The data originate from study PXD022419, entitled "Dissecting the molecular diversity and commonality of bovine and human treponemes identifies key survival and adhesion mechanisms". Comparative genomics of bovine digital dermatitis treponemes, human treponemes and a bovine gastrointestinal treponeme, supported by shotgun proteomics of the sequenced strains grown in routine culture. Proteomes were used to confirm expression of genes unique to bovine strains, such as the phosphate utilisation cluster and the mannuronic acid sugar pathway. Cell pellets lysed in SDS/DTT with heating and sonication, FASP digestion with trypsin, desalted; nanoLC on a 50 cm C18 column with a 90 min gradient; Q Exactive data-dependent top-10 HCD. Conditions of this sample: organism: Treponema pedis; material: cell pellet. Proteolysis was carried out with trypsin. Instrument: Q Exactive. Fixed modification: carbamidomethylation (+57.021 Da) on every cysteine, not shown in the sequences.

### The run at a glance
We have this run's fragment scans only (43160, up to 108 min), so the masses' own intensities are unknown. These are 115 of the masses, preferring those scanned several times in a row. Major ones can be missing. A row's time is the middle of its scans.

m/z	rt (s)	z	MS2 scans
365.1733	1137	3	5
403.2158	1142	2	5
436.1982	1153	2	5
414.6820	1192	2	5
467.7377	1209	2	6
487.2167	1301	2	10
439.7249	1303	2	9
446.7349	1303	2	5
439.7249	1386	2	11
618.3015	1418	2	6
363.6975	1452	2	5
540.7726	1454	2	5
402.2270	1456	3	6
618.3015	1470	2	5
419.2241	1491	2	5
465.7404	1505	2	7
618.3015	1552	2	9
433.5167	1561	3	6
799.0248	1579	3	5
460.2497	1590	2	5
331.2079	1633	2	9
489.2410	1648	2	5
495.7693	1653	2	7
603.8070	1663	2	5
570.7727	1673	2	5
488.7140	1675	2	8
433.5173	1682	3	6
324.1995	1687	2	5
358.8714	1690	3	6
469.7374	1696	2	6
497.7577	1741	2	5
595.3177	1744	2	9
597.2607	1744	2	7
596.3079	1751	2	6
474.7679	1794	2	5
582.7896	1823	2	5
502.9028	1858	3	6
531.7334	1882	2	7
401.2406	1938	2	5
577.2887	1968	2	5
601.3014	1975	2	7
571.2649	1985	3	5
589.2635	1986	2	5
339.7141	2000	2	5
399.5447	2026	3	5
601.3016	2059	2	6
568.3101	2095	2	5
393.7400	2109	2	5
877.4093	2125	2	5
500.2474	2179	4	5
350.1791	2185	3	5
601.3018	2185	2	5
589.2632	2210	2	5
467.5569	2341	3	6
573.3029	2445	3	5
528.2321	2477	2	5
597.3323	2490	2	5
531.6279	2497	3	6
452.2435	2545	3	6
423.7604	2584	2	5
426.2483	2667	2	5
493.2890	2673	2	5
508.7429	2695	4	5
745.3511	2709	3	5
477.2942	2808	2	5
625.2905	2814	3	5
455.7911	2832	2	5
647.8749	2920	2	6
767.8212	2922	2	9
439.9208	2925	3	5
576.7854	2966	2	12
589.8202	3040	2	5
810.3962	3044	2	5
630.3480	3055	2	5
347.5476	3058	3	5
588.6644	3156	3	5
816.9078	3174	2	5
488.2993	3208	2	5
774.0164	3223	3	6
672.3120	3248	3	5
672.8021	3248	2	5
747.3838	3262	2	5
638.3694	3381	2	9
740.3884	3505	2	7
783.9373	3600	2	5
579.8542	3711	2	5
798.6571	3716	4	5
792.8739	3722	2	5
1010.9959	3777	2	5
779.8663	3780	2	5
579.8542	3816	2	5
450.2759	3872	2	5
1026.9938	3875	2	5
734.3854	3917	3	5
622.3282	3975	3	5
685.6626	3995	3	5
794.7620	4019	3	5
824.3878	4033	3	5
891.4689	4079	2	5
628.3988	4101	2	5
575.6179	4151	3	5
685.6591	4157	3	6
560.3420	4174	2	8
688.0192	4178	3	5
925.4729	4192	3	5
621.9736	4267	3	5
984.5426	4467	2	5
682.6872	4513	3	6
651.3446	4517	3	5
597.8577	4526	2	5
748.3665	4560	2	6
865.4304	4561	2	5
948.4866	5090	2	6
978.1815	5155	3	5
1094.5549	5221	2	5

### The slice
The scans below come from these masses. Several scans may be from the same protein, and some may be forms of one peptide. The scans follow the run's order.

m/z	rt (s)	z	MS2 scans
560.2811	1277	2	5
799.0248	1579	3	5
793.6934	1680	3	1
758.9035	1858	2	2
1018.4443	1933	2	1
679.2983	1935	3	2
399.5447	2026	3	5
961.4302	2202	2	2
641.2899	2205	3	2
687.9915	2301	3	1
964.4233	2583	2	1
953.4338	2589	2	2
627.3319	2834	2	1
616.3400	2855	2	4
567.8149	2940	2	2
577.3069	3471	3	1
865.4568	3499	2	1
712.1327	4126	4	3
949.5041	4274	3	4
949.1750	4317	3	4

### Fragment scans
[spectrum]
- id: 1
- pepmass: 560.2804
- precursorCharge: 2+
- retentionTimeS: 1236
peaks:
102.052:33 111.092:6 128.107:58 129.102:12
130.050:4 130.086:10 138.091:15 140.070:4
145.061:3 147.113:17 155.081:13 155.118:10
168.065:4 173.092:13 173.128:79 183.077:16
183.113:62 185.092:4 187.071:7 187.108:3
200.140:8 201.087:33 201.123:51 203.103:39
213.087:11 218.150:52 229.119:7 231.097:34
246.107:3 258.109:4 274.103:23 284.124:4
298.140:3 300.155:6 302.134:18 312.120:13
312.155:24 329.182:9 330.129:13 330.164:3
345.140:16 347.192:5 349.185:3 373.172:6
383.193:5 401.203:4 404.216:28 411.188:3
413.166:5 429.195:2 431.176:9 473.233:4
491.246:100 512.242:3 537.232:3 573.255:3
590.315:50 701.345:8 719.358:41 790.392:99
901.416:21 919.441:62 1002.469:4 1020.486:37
Fragment assignments: 129.102 y1-18; 130.086 y1-17; 145.061 int SG; 147.113 y1; 173.092 int EA-28; 173.128 a2; 183.077 int EA-18; 183.113 b2-18; 187.071 int GE; 187.108 int VS; 200.140 y2-18; 201.087 int EA; 201.123 b2; 203.103 int TE-28; 213.087 int TE-18; 218.150 y2; 229.119 int EV; 231.097 int TE; 258.109 int GEA; 274.103 int SGE; 284.124 int TEA-18; 300.155 int AEV; 302.134 int TEA; 312.120 int EAE-18; 312.155 b3-18; 329.182 y3-18; 330.129 int EAE; 330.164 b3; 345.140 int SGEA; 347.192 y3; 373.172 int EVSG; 383.193 b4-18; 401.203 b4; 404.216 y4; 429.195 int EAEV; 431.176 int TEAE; 473.233 y5-18; 491.246 y5; 590.315 y6; 701.345 y7-18; 719.358 y7; 790.392 y8; 919.441 y9; 1002.469 y10-18; 1020.486 y10
Proposed peptide: VTEAEVSGEAK (prob. 99%)

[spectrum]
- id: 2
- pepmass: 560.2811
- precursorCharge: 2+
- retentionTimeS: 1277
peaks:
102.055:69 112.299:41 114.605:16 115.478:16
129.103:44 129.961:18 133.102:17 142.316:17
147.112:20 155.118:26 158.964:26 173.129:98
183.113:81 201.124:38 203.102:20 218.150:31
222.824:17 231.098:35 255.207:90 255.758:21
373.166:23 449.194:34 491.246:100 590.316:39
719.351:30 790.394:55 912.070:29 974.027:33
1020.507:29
The same precursor as scan 1. Recurring here: that scan's b2, y1, y2, y5, y6, y7 and y8.
Fragment assignments: 102.055 immonium E; 129.103 y1-18; 147.112 y1; 173.129 a2; 183.113 b2-18; 201.124 b2; 203.102 int TE-28; 218.150 y2; 231.098 int TE; 491.246 y5; 590.316 y6; 719.351 y7; 790.394 y8
Proposed peptide: VTEAEVSGEAK (prob. 99%)

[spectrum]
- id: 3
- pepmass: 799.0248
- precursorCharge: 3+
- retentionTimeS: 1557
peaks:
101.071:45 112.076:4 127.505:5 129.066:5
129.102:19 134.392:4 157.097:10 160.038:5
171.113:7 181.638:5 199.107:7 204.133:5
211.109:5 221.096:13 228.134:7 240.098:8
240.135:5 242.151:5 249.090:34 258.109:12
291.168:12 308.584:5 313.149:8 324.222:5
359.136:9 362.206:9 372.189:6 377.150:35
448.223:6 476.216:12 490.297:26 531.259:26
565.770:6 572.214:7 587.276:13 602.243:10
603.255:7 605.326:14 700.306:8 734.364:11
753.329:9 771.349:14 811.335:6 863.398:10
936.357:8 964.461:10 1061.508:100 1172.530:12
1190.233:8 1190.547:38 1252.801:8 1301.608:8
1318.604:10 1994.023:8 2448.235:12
Fragment assignments: 101.071 immonium Q; 129.102 y1-18; 171.113 int PT-28; 199.107 int PT; 204.133 y2; 221.096 a2; 228.134 int QV; 240.098 int QE-18; 242.151 int LQ; 249.090 b2; 258.109 int QE; 291.168 y3; 313.149 b3-64; 359.136 b3-18; 362.206 y4; 372.189 int SGNL; 377.150 b3; 448.223 a4; 476.216 b4; 490.297 y5; 531.259 y10^2+; 587.276 y11-17^2+; 605.326 y6; 734.364 y7; 863.398 y8; 964.461 y9; 1061.508 y10; 1172.530 y11-18; 1190.547 y11; 1301.608 y12-17; 1318.604 y12
Proposed peptide: M(+15.99)TQVDDSGNLQEPTEEDKASGK (prob. 99%)

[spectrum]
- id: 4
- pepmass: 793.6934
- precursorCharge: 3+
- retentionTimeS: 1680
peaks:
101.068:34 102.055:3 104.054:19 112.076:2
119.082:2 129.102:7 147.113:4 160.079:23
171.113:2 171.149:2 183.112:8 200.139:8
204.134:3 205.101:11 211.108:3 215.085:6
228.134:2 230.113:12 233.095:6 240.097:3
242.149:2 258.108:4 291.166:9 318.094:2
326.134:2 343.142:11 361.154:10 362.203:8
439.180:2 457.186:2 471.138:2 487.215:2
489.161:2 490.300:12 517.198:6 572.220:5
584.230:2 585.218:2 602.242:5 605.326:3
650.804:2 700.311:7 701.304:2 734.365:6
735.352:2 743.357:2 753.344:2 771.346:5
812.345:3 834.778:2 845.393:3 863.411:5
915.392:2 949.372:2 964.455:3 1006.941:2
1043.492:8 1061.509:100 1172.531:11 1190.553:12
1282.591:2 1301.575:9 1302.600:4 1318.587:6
Relative to scan 3, this peptide measures about 15.99 Da lighter. Recurring here: that scan's y4, y5, y6, y7, y8, y9, y10 and y11. Shifted by that mass: that scan's b2 to 233.095, b3 to 361.154.
Fragment assignments: 102.055 immonium E; 104.054 immonium M; 129.102 y1-18; 147.113 y1; 200.139 int KA; 204.134 y2; 205.101 a2; 215.085 b2-18; 228.134 int QV; 230.113 int TQ; 233.095 b2; 240.097 int QE-18; 242.149 int LQ; 258.108 int QE; 291.166 y3; 318.094 int DDS; 343.142 b3-18; 361.154 b3; 362.203 y4; 490.300 y5; 572.220 int PTEED; 605.326 y6; 650.804 y12-18^2+; 700.311 int PTEEDK; 734.365 y7; 845.393 y16^2+; 863.411 y8; 964.455 y9; 1043.492 y10-18; 1061.509 y10; 1172.531 y11-18; 1190.553 y11; 1301.575 y12-17
Proposed peptide: MTQVDDSGNLQEPTEEDKASGK (prob. 99%)

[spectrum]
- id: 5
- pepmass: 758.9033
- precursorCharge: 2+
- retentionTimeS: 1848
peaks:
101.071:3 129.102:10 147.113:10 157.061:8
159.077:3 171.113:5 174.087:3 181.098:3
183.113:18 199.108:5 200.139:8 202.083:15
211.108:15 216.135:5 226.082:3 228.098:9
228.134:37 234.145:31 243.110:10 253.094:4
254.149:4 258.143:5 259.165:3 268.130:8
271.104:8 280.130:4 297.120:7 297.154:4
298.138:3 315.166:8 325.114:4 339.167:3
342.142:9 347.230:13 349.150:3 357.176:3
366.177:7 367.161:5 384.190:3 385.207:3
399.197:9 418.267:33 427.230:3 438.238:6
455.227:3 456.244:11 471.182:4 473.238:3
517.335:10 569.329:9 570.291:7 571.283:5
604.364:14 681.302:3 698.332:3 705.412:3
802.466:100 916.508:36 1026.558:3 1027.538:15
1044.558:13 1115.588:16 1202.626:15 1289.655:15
Fragment assignments: 101.071 immonium Q; 129.102 y1-18; 147.113 y1; 159.077 int SA; 171.113 int VA; 174.087 int NS-28; 181.098 int PT-18; 199.108 int PT; 200.139 a2; 202.083 int NS; 211.108 b2-17; 216.135 y2-18; 228.134 b2; 234.145 y2; 243.110 int QN; 258.143 int SVA; 297.154 b3-18; 298.138 b3-17; 315.166 b3; 347.230 y3; 384.190 b4-18; 385.207 int PTSV; 418.267 y4; 455.227 b5-18; 456.244 int PTSVA; 473.238 b5; 517.335 y5; 569.329 int PTSVAL; 604.364 y6; 705.412 y7; 802.466 y8; 916.508 y9; 1026.558 y10-18; 1027.538 y10-17; 1044.558 y10; 1115.588 y11; 1202.626 y12; 1289.655 y13
Proposed peptide: LNSSAQNPTSVALSK (prob. 99%)

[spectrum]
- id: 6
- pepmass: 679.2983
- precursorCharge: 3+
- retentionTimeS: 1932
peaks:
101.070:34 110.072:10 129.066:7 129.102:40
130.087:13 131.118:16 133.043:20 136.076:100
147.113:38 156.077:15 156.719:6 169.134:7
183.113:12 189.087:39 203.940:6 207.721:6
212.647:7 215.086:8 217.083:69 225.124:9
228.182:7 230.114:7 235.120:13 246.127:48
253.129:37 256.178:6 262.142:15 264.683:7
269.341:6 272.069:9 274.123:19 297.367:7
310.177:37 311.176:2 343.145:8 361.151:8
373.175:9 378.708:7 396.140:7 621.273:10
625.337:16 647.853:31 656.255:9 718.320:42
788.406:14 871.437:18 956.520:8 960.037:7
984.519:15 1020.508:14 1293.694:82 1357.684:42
Relative to scan 4, this peptide measures about 343.19 Da lighter. Shared peaks include that scan's b3 and y1. Moved by the same mass: that scan's y6 to 262.142 (y2 here), y9 to 621.273 (y5 here), y10 to 718.320 (y6 here).
Fragment assignments: 101.070 immonium Q; 129.102 y1-18; 130.087 y1-17; 147.113 y1; 215.086 b2-18; 262.142 y2; 343.145 b3-18; 361.151 b3; 373.175 y3-18; 621.273 y5; 718.320 y6
Proposed peptide: MTQVDDSGNLQEPTEEDK (prob. 90%)

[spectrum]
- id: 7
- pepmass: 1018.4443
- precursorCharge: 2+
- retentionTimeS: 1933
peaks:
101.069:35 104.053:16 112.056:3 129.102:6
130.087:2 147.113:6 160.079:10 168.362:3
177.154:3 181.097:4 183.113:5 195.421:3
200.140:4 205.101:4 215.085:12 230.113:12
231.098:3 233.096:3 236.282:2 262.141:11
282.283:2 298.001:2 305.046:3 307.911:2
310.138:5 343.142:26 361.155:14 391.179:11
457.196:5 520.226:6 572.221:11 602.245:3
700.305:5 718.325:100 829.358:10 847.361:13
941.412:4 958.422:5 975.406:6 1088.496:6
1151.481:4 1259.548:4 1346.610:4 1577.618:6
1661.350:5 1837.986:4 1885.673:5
The same neutral mass as scan 6, in a different charge state and at about the same time. Recurring here: scan 6's b3, y1, y2 and y6.
Fragment assignments: 104.053 immonium M; 129.102 y1-18; 130.087 y1-17; 147.113 y1; 205.101 a2; 215.085 b2-18; 230.113 int TQ; 231.098 int TE; 233.096 b2; 262.141 y2; 343.142 b3-18; 361.155 b3; 391.179 y3; 457.196 int EPTE; 520.226 y4; 572.221 int PTEED; 718.325 y6; 829.358 y7-18; 847.361 y7; 1346.610 y12
Proposed peptide: MTQVDDSGNLQEPTEEDK (prob. 99%)

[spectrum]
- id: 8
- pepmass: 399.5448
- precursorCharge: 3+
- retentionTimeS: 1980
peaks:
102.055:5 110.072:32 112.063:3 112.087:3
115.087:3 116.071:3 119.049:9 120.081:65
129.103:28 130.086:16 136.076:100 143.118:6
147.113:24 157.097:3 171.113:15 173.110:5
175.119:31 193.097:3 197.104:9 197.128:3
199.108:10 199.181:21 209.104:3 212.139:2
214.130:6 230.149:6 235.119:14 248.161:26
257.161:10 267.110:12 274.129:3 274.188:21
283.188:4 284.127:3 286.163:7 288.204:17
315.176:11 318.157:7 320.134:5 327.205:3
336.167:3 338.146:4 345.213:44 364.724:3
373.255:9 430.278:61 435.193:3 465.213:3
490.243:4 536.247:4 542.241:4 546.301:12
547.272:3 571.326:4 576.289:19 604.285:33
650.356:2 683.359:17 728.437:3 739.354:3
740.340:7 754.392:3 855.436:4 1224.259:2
Fragment assignments: 102.055 immonium E; 112.087 immonium R-17; 120.081 immonium F; 129.103 int GV-28; 136.076 immonium Y; 157.097 int GV; 175.119 y1; 197.104 b2-17; 214.130 b2; 257.161 y2-17; 274.188 y2; 373.255 y3; 430.278 y4; 490.243 b4; 576.289 a6; 604.285 b6; 650.356 y6
Proposed peptide: GRFEGGYGVVR (prob. 99%)
Another precursor seems to contribute: TPHEAFGIPTK/3 at m/z 399.88, with 147.113 y1; 199.108 b2; 248.161 y2; 336.167 b3; 345.213 y3; 465.213 b4; 536.247 b5; 740.340 b7

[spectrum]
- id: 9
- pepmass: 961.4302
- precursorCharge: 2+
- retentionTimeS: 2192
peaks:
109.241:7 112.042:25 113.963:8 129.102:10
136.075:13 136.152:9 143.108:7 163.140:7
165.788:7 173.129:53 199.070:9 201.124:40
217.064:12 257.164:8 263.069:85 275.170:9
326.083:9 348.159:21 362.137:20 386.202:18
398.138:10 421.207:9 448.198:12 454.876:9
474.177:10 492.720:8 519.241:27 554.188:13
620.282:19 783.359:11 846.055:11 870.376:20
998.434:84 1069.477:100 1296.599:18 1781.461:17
Fragment assignments: 129.102 y1-18; 136.075 immonium Y; 173.129 a2; 201.124 b2; 263.069 int M(+15.99)D; 275.170 y2; 348.159 b3; 362.137 int VM(+15.99)D; 386.202 y3-18; 519.241 y4; 620.282 y5; 783.359 y6; 870.376 y7; 998.434 y9; 1069.477 y10; 1296.599 y13
Proposed peptide: TVM(+15.99)DYGAVAGASYTDEQK (prob. 99%)

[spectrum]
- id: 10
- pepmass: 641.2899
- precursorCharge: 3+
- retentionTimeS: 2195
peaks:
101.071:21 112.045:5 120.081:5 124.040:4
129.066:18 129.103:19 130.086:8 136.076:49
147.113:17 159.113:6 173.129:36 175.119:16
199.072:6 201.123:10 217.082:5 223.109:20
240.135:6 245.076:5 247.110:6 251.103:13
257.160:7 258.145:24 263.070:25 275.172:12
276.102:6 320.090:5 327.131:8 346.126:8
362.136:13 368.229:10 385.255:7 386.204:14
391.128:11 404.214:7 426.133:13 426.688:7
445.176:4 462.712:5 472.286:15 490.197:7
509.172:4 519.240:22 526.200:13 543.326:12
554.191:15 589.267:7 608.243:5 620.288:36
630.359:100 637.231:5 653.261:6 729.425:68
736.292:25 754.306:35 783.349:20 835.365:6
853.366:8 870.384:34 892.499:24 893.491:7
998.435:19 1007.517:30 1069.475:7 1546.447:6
The same neutral mass as scan 9, at another charge and at about the same time. Recurring here: that scan's b2, y2, y4, y5, y6, y7, y9 and y10.
Fragment assignments: 101.071 immonium Q; 129.066 int GA; 129.103 y1-18; 130.086 y1-17; 136.076 immonium Y; 147.113 y1; 173.129 a2; 199.072 int TD-18; 201.123 b2; 217.082 int TD; 223.109 int SY-28; 245.076 int DE; 247.110 int VM(+15.99); 251.103 int SY; 257.160 y2-18; 258.145 y2-17; 263.070 int M(+15.99)D; 275.172 y2; 346.126 int TDE; 362.136 int VM(+15.99)D; 386.204 y3-18; 404.214 y3; 426.133 int M(+15.99)DY; 426.688 y7-18^2+; 445.176 b4-18; 519.240 y4; 608.243 b5-18; 620.288 y5; 736.292 b7-18; 754.306 b7; 783.349 y6; 835.365 b8-18; 870.384 y7; 998.435 y9; 1069.475 y10
Proposed peptide: TVM(+15.99)DYGAVAGASYTDEQK (prob. 99%)

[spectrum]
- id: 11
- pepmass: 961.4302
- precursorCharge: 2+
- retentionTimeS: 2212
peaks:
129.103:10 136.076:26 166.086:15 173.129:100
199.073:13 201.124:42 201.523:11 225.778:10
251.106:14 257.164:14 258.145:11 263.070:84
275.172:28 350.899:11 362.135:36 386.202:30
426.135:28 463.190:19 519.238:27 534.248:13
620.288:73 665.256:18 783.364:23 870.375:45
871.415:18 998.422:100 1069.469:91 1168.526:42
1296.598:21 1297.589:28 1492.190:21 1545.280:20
The same precursor as scan 9 and at about the same time. The peaks in common include that scan's b2, y2, y4, y5, y6, y7, y10 and y13.
Fragment assignments: 129.103 y1-18; 136.076 immonium Y; 173.129 a2; 201.124 b2; 258.145 y2-17; 263.070 int M(+15.99)D; 275.172 y2; 362.135 int VM(+15.99)D; 386.202 y3-18; 426.135 int M(+15.99)DY; 463.190 b4; 519.238 y4; 620.288 y5; 665.256 b6-18; 783.364 y6; 870.375 y7; 1069.469 y10; 1168.526 y11; 1296.598 y13
Proposed peptide: TVM(+15.99)DYGAVAGASYTDEQK (prob. 99%)

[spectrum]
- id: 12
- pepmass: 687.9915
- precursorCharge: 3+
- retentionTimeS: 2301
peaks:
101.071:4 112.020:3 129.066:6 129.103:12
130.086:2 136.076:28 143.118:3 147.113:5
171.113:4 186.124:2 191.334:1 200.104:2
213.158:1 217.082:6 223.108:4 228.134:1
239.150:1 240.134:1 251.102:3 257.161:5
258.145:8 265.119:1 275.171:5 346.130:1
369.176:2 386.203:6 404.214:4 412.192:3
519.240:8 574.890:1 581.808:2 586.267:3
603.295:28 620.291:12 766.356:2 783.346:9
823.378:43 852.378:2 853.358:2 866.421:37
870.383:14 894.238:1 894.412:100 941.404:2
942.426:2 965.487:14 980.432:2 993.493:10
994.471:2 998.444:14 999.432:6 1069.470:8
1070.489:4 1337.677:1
Against scan 10, this peptide measures about 140.10 Da heavier. Shared peaks include scan 10's y2, y3, y4, y5, y6, y7, y9 and y10. Moved by the same mass: scan 10's b7 to 894.412 (b8 here).
Fragment assignments: 101.071 immonium Q; 129.066 int GA; 129.103 y1-18; 130.086 y1-17; 136.076 immonium Y; 143.118 int AV-28; 147.113 y1; 171.113 int AV; 200.104 int AGA; 217.082 int TD; 223.108 int SY-28; 228.134 int GAV; 251.102 int SY; 257.161 y2-18; 258.145 y2-17; 265.119 int YT; 275.171 y2; 386.203 y3-18; 404.214 y3; 412.192 b7^2+; 519.240 y4; 586.267 b5-17; 603.295 b5; 620.291 y5; 766.356 b6; 783.346 y6; 823.378 b7; 852.378 y7-18; 853.358 y16^2+; 866.421 a8; 870.383 y7; 894.412 b8; 941.404 y8; 965.487 a9; 980.432 y9-18; 993.493 b9; 998.444 y9; 1069.470 y10
Proposed peptide: RTVMDYGAVAGASYTDEQK (prob. 99%)

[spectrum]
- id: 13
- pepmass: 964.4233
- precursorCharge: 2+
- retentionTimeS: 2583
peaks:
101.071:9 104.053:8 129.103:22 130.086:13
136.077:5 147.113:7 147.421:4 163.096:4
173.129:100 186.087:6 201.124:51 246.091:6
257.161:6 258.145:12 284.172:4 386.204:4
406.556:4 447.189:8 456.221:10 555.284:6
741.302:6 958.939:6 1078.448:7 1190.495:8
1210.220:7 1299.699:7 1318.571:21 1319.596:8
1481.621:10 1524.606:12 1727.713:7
Fragment assignments: 101.071 immonium Q; 104.053 immonium M; 129.103 y1-18; 130.086 y1-17; 136.077 immonium Y; 147.113 y1; 173.129 a2; 201.124 b2; 257.161 y2-18; 258.145 y2-17; 386.204 y3-18; 447.189 b4; 1318.571 y13; 1524.606 b15; 1727.713 y16
Proposed peptide: TVMDYGAVAGASYTDEQK, carrying a sodium ion in place of a proton (+21.982 Da) at an undetermined site (prob. 40%)

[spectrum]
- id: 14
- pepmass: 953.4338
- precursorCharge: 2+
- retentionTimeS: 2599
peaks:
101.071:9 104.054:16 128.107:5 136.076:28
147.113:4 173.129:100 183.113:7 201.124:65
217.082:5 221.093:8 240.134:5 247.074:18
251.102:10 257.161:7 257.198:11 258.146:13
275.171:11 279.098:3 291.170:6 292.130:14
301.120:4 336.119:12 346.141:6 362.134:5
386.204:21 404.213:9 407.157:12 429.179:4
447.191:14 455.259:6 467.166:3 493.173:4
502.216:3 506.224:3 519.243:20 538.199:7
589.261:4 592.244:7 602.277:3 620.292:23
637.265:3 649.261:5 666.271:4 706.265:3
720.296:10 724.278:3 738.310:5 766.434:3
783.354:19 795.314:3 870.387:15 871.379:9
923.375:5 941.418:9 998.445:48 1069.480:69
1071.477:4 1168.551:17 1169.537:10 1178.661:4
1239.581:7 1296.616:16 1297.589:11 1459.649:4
Compared with scan 9, this peptide measures about 15.99 Da lighter. Shared peaks include that scan's y2, y4, y5, y6, y7, y9, y10 and y13.
Fragment assignments: 101.071 immonium Q; 104.054 immonium M; 136.076 immonium Y; 147.113 y1; 173.129 a2; 183.113 b2-18; 201.124 b2; 217.082 int TD; 221.093 int YG; 247.074 int MD; 251.102 int SY; 257.161 y2-18; 258.146 y2-17; 275.171 y2; 279.098 int DY; 292.130 int YGA; 336.119 int DYG; 346.141 int VMD; 386.204 y3-18; 404.213 y3; 407.157 int DYGA; 429.179 b4-18; 447.191 b4; 502.216 y4-17; 519.243 y4; 592.244 b5-18; 602.277 y5-18; 620.292 y5; 649.261 b6-18; 720.296 b7-18; 738.310 b7; 783.354 y6; 870.387 y7; 941.418 y8; 998.445 y9; 1069.480 y10; 1168.551 y11; 1239.581 y12; 1296.616 y13; 1459.649 y14
Proposed peptide: TVMDYGAVAGASYTDEQK (prob. 99%)

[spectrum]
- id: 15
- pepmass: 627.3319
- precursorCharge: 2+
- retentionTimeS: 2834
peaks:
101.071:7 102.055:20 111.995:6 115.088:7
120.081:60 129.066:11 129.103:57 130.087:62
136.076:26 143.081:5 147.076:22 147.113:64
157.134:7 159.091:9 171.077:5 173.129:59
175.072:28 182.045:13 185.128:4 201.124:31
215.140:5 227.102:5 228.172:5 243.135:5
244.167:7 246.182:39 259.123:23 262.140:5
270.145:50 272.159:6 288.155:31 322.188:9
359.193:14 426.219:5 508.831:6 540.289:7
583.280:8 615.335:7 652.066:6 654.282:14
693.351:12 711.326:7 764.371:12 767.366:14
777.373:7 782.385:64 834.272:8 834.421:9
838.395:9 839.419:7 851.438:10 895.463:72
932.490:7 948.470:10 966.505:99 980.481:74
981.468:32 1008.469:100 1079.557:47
Fragment assignments: 101.071 immonium Q; 129.103 y1-18; 130.087 y1-17; 147.076 a2; 147.113 y1; 157.134 int LA-28; 159.091 immonium W; 173.129 int SL-28; 175.072 b2; 185.128 int LA; 201.124 int SL; 228.172 y2-18; 246.182 y2; 270.145 b3-18; 272.159 int SLA; 288.155 b3; 359.193 b4; 540.289 y9^2+; 583.280 y4; 764.371 y6-18; 782.385 y6; 895.463 y7; 966.505 y8; 980.481 a9; 1008.469 b9
Proposed peptide: SSLAIAQWEVK, carrying a sodium ion in place of a proton (+21.982 Da) at an undetermined site (prob. 90%)

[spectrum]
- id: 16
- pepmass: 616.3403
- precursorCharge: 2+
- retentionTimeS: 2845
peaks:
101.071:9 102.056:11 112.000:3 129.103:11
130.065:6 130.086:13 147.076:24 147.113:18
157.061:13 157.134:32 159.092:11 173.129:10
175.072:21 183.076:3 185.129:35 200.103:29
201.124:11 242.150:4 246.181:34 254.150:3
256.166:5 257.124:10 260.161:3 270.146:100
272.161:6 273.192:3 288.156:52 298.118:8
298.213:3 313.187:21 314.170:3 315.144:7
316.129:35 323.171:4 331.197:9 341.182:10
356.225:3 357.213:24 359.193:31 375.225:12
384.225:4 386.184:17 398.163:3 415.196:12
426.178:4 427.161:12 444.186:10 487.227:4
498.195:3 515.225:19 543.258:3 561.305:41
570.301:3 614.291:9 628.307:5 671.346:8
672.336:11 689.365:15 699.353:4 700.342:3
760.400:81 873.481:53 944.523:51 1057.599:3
Relative to scan 15, this peptide measures about 21.98 Da lighter. Recurring here: scan 15's b2, b3, b4, y1 and y2. Shifted by that mass: that scan's y4 to 561.305, y6 to 760.400, y7 to 873.481, y8 to 944.523.
Fragment assignments: 101.071 immonium Q; 102.056 immonium E; 129.103 y1-18; 130.086 y1-17; 147.076 a2; 147.113 y1; 157.061 b2-18; 157.134 int LA-28; 159.092 immonium W; 173.129 int SL-28; 175.072 b2; 185.129 int LA; 200.103 int AQ; 201.124 int SL; 246.181 y2; 254.150 int SLA-18; 256.166 int AIA; 260.161 a3; 270.146 b3-18; 272.161 int SLA; 288.156 b3; 298.118 int WE-18; 298.213 int LAI; 313.187 int IAQ; 315.144 int QW; 316.129 int WE; 331.197 a4; 341.182 b4-18; 357.213 y3-18; 359.193 b4; 375.225 y3; 384.225 int AIAQ; 386.184 int AQW; 415.196 int WEV; 426.178 int QWE-18; 444.186 int QWE; 515.225 int AQWE; 543.258 int QWEV; 561.305 y4; 671.346 y5-18; 672.336 y5-17; 689.365 y5; 760.400 y6; 873.481 y7; 944.523 y8; 1057.599 y9
Proposed peptide: SSLAIAQWEVK (prob. 99%)

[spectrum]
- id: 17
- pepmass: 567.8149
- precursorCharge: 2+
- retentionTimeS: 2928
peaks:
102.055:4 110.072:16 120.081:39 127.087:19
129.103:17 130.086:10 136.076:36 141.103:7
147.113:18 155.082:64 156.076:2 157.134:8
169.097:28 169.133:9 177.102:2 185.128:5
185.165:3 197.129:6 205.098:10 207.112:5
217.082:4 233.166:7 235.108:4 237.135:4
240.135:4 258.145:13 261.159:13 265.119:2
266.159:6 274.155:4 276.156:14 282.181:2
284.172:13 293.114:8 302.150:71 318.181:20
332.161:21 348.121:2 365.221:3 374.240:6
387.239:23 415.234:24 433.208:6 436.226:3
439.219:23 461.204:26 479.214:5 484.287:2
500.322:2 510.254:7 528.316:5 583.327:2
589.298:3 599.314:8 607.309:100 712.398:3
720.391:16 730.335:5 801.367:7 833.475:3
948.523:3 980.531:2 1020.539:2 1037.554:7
Fragment assignments: 102.055 immonium E; 120.081 immonium F; 127.087 a2; 129.103 y1-18; 130.086 y1-17; 136.076 immonium Y; 141.103 int PA-28; 147.113 y1; 155.082 b2; 169.097 int PA; 177.102 int GF-28; 205.098 int GF; 207.112 int AY-28; 233.166 int FL-28; 235.108 int AY; 258.145 y2-18; 261.159 int FL; 265.119 int YE-28; 274.155 a3; 276.156 y2; 282.181 int IPA; 293.114 int YE; 302.150 b3; 318.181 int GFL; 332.161 int PAY; 387.239 a4; 415.234 b4; 439.219 y3; 461.204 int PAYE; 500.322 a5; 510.254 y4; 528.316 b5; 589.298 y5-18; 607.309 y5; 720.391 y6; 833.475 y7; 980.531 y8; 1020.539 y9-17; 1037.554 y9
Proposed peptide: PGFLIPAYEK (prob. 99%)

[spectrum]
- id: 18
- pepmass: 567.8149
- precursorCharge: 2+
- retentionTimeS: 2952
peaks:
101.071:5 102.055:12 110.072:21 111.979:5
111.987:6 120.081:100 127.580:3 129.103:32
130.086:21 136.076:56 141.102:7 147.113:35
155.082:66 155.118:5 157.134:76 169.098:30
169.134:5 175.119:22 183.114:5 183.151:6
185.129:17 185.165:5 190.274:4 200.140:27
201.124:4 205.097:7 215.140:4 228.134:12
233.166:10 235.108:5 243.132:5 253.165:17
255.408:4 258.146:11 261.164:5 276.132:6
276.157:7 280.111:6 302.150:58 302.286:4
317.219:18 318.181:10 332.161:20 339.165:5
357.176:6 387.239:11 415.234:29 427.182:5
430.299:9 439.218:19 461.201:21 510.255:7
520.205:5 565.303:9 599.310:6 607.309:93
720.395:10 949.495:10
Same precursor as scan 17 and at about the same time. Shared peaks include scan 17's b3, b4, y1, y2, y3, y4, y5 and y6.
Fragment assignments: 102.055 immonium E; 120.081 immonium F; 129.103 y1-18; 130.086 y1-17; 136.076 immonium Y; 141.102 int PA-28; 147.113 y1; 155.082 b2; 169.098 int PA; 205.097 int GF; 235.108 int AY; 258.146 y2-18; 276.157 y2; 302.150 b3; 318.181 int GFL; 332.161 int PAY; 387.239 a4; 415.234 b4; 439.218 y3; 461.201 int PAYE; 510.255 y4; 607.309 y5; 720.395 y6
Proposed peptide: PGFLIPAYEK (prob. 99%)

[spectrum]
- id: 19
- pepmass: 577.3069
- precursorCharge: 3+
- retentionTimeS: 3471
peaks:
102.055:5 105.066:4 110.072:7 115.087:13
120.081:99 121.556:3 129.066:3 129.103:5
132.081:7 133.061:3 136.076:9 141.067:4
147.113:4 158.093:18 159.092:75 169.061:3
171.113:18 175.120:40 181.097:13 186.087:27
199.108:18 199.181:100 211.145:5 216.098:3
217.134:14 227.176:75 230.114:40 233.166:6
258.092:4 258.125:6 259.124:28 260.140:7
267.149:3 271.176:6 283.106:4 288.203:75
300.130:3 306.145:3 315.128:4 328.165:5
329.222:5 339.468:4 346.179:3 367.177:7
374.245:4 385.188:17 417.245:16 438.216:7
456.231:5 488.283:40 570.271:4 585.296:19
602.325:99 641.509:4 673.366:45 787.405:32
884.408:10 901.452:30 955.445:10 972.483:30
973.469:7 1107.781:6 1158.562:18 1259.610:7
Fragment assignments: 102.055 immonium E; 120.081 immonium F; 158.093 y1-17; 159.092 immonium W; 171.113 int PT-28; 175.120 y1; 181.097 int PT-18; 186.087 int AN; 199.108 int PT; 199.181 a2; 227.176 b2; 258.125 int WA; 271.176 y2-17; 288.203 y2; 300.130 int ANN; 315.128 int NAE; 328.165 int FPT-18; 346.179 int FPT; 367.177 int PTW-18; 374.245 b3; 385.188 int PTW; 417.245 y3; 488.283 y4; 570.271 int PTWAN; 585.296 y5-17; 602.325 y5; 673.366 y6; 787.405 y7; 901.452 y8; 955.445 y9-17; 972.483 y9; 1158.562 y10; 1259.610 y11
Proposed peptide: ILFPTWANNANAEIR (prob. 99%)

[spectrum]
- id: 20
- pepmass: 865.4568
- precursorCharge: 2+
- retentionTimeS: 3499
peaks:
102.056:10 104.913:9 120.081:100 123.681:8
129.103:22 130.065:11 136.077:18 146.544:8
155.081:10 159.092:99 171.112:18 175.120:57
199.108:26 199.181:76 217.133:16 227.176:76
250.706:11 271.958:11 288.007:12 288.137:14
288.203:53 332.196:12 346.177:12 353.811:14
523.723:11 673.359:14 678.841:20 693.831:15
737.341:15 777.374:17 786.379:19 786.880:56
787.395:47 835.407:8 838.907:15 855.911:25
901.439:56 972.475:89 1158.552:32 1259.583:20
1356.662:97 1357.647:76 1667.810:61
Same neutral mass as scan 19, in a different charge state and at about the same time. Shared peaks include that scan's b2, y1, y2, y6, y7, y8, y9 and y10.
Fragment assignments: 102.056 immonium E; 120.081 immonium F; 159.092 immonium W; 171.112 int PT-28; 175.120 y1; 199.108 int PT; 199.181 a2; 227.176 b2; 288.203 y2; 346.177 int FPT; 673.359 y6; 678.841 y12^2+; 787.395 y7; 901.439 y8; 972.475 y9; 1158.552 y10; 1356.662 y12
Proposed peptide: ILFPTWANNANAEIR (prob. 99%)

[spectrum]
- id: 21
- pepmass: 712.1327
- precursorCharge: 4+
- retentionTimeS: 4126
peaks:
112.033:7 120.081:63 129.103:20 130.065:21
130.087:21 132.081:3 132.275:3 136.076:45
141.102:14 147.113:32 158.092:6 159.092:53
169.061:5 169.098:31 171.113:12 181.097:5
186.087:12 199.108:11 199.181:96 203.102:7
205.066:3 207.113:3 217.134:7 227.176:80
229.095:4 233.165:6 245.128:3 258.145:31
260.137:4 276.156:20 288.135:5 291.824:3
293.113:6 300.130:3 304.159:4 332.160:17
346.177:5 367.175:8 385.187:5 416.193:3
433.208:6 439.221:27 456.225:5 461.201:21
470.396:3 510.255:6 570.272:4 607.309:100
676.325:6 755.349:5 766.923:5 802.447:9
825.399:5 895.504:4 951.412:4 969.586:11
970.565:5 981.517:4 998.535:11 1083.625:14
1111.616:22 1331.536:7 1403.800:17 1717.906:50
Against scan 19, the neutral mass is about 1115.60 Da heavier. The peaks in common include that scan's b2. Shifted by that mass: scan 19's y2 to 1403.800 (y12 here), y5 to 1717.906 (y15 here).
Fragment assignments: 120.081 immonium F; 129.103 y1-18; 130.087 y1-17; 136.076 immonium Y; 141.102 int PA-28; 147.113 y1; 158.092 int AN-28; 159.092 immonium W; 169.098 int PA; 171.113 int PT-28; 181.097 int PT-18; 186.087 int AN; 199.108 int PT; 199.181 a2; 217.134 int FP-28; 227.176 b2; 229.095 int NN; 245.128 int FP; 258.145 y2-18; 276.156 y2; 288.135 int TW; 293.113 int YE; 300.130 int ANN; 304.159 y5^2+; 332.160 int PAY; 346.177 int FPT; 367.175 int PTW-18; 385.187 int PTW; 439.221 y3; 456.225 int PTWA; 461.201 int PAYE; 510.255 y4; 570.272 int PTWAN; 607.309 y5; 766.923 y13^2+; 802.447 y14^2+; 1403.800 y12; 1717.906 y15
Proposed peptide: ILFPTWANNANAEIRPGFLIPAYEK (prob. 90%)

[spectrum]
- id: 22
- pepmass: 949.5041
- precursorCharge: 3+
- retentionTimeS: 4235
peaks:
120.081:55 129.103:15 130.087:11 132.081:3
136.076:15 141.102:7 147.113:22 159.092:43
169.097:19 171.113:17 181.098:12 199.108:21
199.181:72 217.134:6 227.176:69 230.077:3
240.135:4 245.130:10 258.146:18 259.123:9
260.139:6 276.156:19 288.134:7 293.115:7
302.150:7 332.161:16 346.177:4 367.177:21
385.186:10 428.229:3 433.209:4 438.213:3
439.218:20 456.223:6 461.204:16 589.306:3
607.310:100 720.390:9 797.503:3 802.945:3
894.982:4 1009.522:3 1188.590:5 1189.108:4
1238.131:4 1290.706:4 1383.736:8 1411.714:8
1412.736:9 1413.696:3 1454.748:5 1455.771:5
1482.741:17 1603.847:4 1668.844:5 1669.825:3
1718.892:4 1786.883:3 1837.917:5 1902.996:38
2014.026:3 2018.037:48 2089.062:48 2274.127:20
Fragment assignments: 120.081 immonium F; 129.103 y1-18; 130.087 y1-17; 136.076 immonium Y; 141.102 int PA-28; 147.113 y1; 159.092 immonium W; 169.097 int PA; 171.113 int PT-28; 181.098 int PT-18; 199.108 int PT; 199.181 a2; 217.134 int FP-28; 227.176 b2; 230.077 int N(+0.98)N; 245.130 int FP; 258.146 y2-18; 260.139 int TW-28; 276.156 y2; 288.134 int TW; 293.115 int YE; 302.150 int PGF; 332.161 int PAY; 346.177 int FPT; 367.177 int PTW-18; 385.186 int PTW; 439.218 y3; 456.223 int PTWA; 461.204 int PAYE; 589.306 y5-18; 607.310 y5; 720.390 y6; 894.982 y16^2+; 1009.522 y18^2+; 1188.590 y21^2+; 1290.706 y11; 1902.996 y17; 2014.026 b18; 2018.037 y18; 2089.062 y19
Proposed peptide: ILFPTWAN(+0.98)NANAEIRPGFLIPAYEK (prob. 45%); or ILFPTWANN(+0.98)ANAEIRPGFLIPAYEK (prob. 40%); or ILFPTWANNAN(+0.98)AEIRPGFLIPAYEK (prob. 5%)
The peaks do not settle the modification site.

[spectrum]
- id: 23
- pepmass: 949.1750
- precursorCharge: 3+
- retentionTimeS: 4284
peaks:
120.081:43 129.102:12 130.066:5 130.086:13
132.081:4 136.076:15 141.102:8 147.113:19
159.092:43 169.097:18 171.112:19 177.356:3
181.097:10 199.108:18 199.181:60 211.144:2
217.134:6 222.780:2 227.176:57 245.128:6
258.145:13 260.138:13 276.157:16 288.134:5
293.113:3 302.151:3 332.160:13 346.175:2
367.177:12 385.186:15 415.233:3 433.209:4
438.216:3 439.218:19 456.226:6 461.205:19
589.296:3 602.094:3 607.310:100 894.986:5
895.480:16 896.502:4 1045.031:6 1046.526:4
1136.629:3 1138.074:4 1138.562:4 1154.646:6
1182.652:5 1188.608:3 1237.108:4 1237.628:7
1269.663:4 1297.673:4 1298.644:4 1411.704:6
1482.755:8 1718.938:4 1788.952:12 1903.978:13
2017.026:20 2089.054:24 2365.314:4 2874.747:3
The same neutral mass as scan 21, in a different charge state, but 3 min later. The peaks in common include that scan's b2, y1, y2, y3 and y5.
Fragment assignments: 120.081 immonium F; 129.102 y1-18; 130.066 y2-17^2+; 130.086 y1-17; 136.076 immonium Y; 141.102 int PA-28; 147.113 y1; 159.092 immonium W; 169.097 int PA; 171.112 int PT-28; 181.097 int PT-18; 199.108 int PT; 199.181 a2; 211.144 int IP; 217.134 int FP-28; 227.176 b2; 245.128 int FP; 258.145 y2-18; 260.138 int TW-28; 276.157 y2; 288.134 int TW; 293.113 int YE; 302.151 int PGF; 332.160 int PAY; 346.175 int FPT; 367.177 int PTW-18; 385.186 int PTW; 415.233 int PGFL; 439.218 y3; 456.226 int PTWA; 461.205 int PAYE; 589.296 y5-18; 607.310 y5; 894.986 y16^2+; 1788.952 y16
Proposed peptide: ILFPTWANNANAEIRPGFLIPAYEK (prob. 90%)

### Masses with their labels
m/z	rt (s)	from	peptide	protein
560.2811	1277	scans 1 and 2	VTEAEVSGEAK	flaA
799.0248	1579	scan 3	M(+15.99)TQVDDSGNLQEPTEEDKASGK	flaA
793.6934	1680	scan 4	MTQVDDSGNLQEPTEEDKASGK	flaA
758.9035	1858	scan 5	LNSSAQNPTSVALSK	flaA
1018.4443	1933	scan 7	MTQVDDSGNLQEPTEEDK	flaA
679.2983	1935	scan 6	MTQVDDSGNLQEPTEEDK	flaA
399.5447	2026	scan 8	GRFEGGYGVVR	flaA
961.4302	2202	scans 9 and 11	TVM(+15.99)DYGAVAGASYTDEQK	flaA
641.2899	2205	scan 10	TVM(+15.99)DYGAVAGASYTDEQK	flaA
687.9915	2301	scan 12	RTVMDYGAVAGASYTDEQK	flaA
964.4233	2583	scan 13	TVMDYGAVAGASYTDEQK plus a sodium ion in place of a proton (+21.982 Da), site not determined (only a guess)	flaA, if the peptide is right
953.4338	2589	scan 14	TVMDYGAVAGASYTDEQK	flaA
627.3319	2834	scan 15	SSLAIAQWEVK with a sodium ion in place of a proton (+21.982 Da); the site is not settled	flaA
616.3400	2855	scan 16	SSLAIAQWEVK	flaA
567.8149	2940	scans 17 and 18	PGFLIPAYEK	flaA
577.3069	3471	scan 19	ILFPTWANNANAEIR	flaA
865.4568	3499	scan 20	ILFPTWANNANAEIR	flaA
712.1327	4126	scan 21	ILFPTWANNANAEIRPGFLIPAYEK	flaA
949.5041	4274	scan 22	ILFPTWAN(+0.98)NANAEIRPGFLIPAYEK (site uncertain)	flaA
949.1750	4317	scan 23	ILFPTWANNANAEIRPGFLIPAYEK	flaA

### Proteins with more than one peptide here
- Scans 1, 2, 3, 4, 5, 6, 7, 8, 9, 10, 11, 12, 14, 15, 16, 17, 18, 19, 20, 21, 22 and 23: 11 peptides of Flagellar filament outer layer protein (flaA, S6A3W7, Treponema pedis). These scans cover residues 49-67, 72-108 and 120-177 of its 359 residues. Scan 13 may belong here too.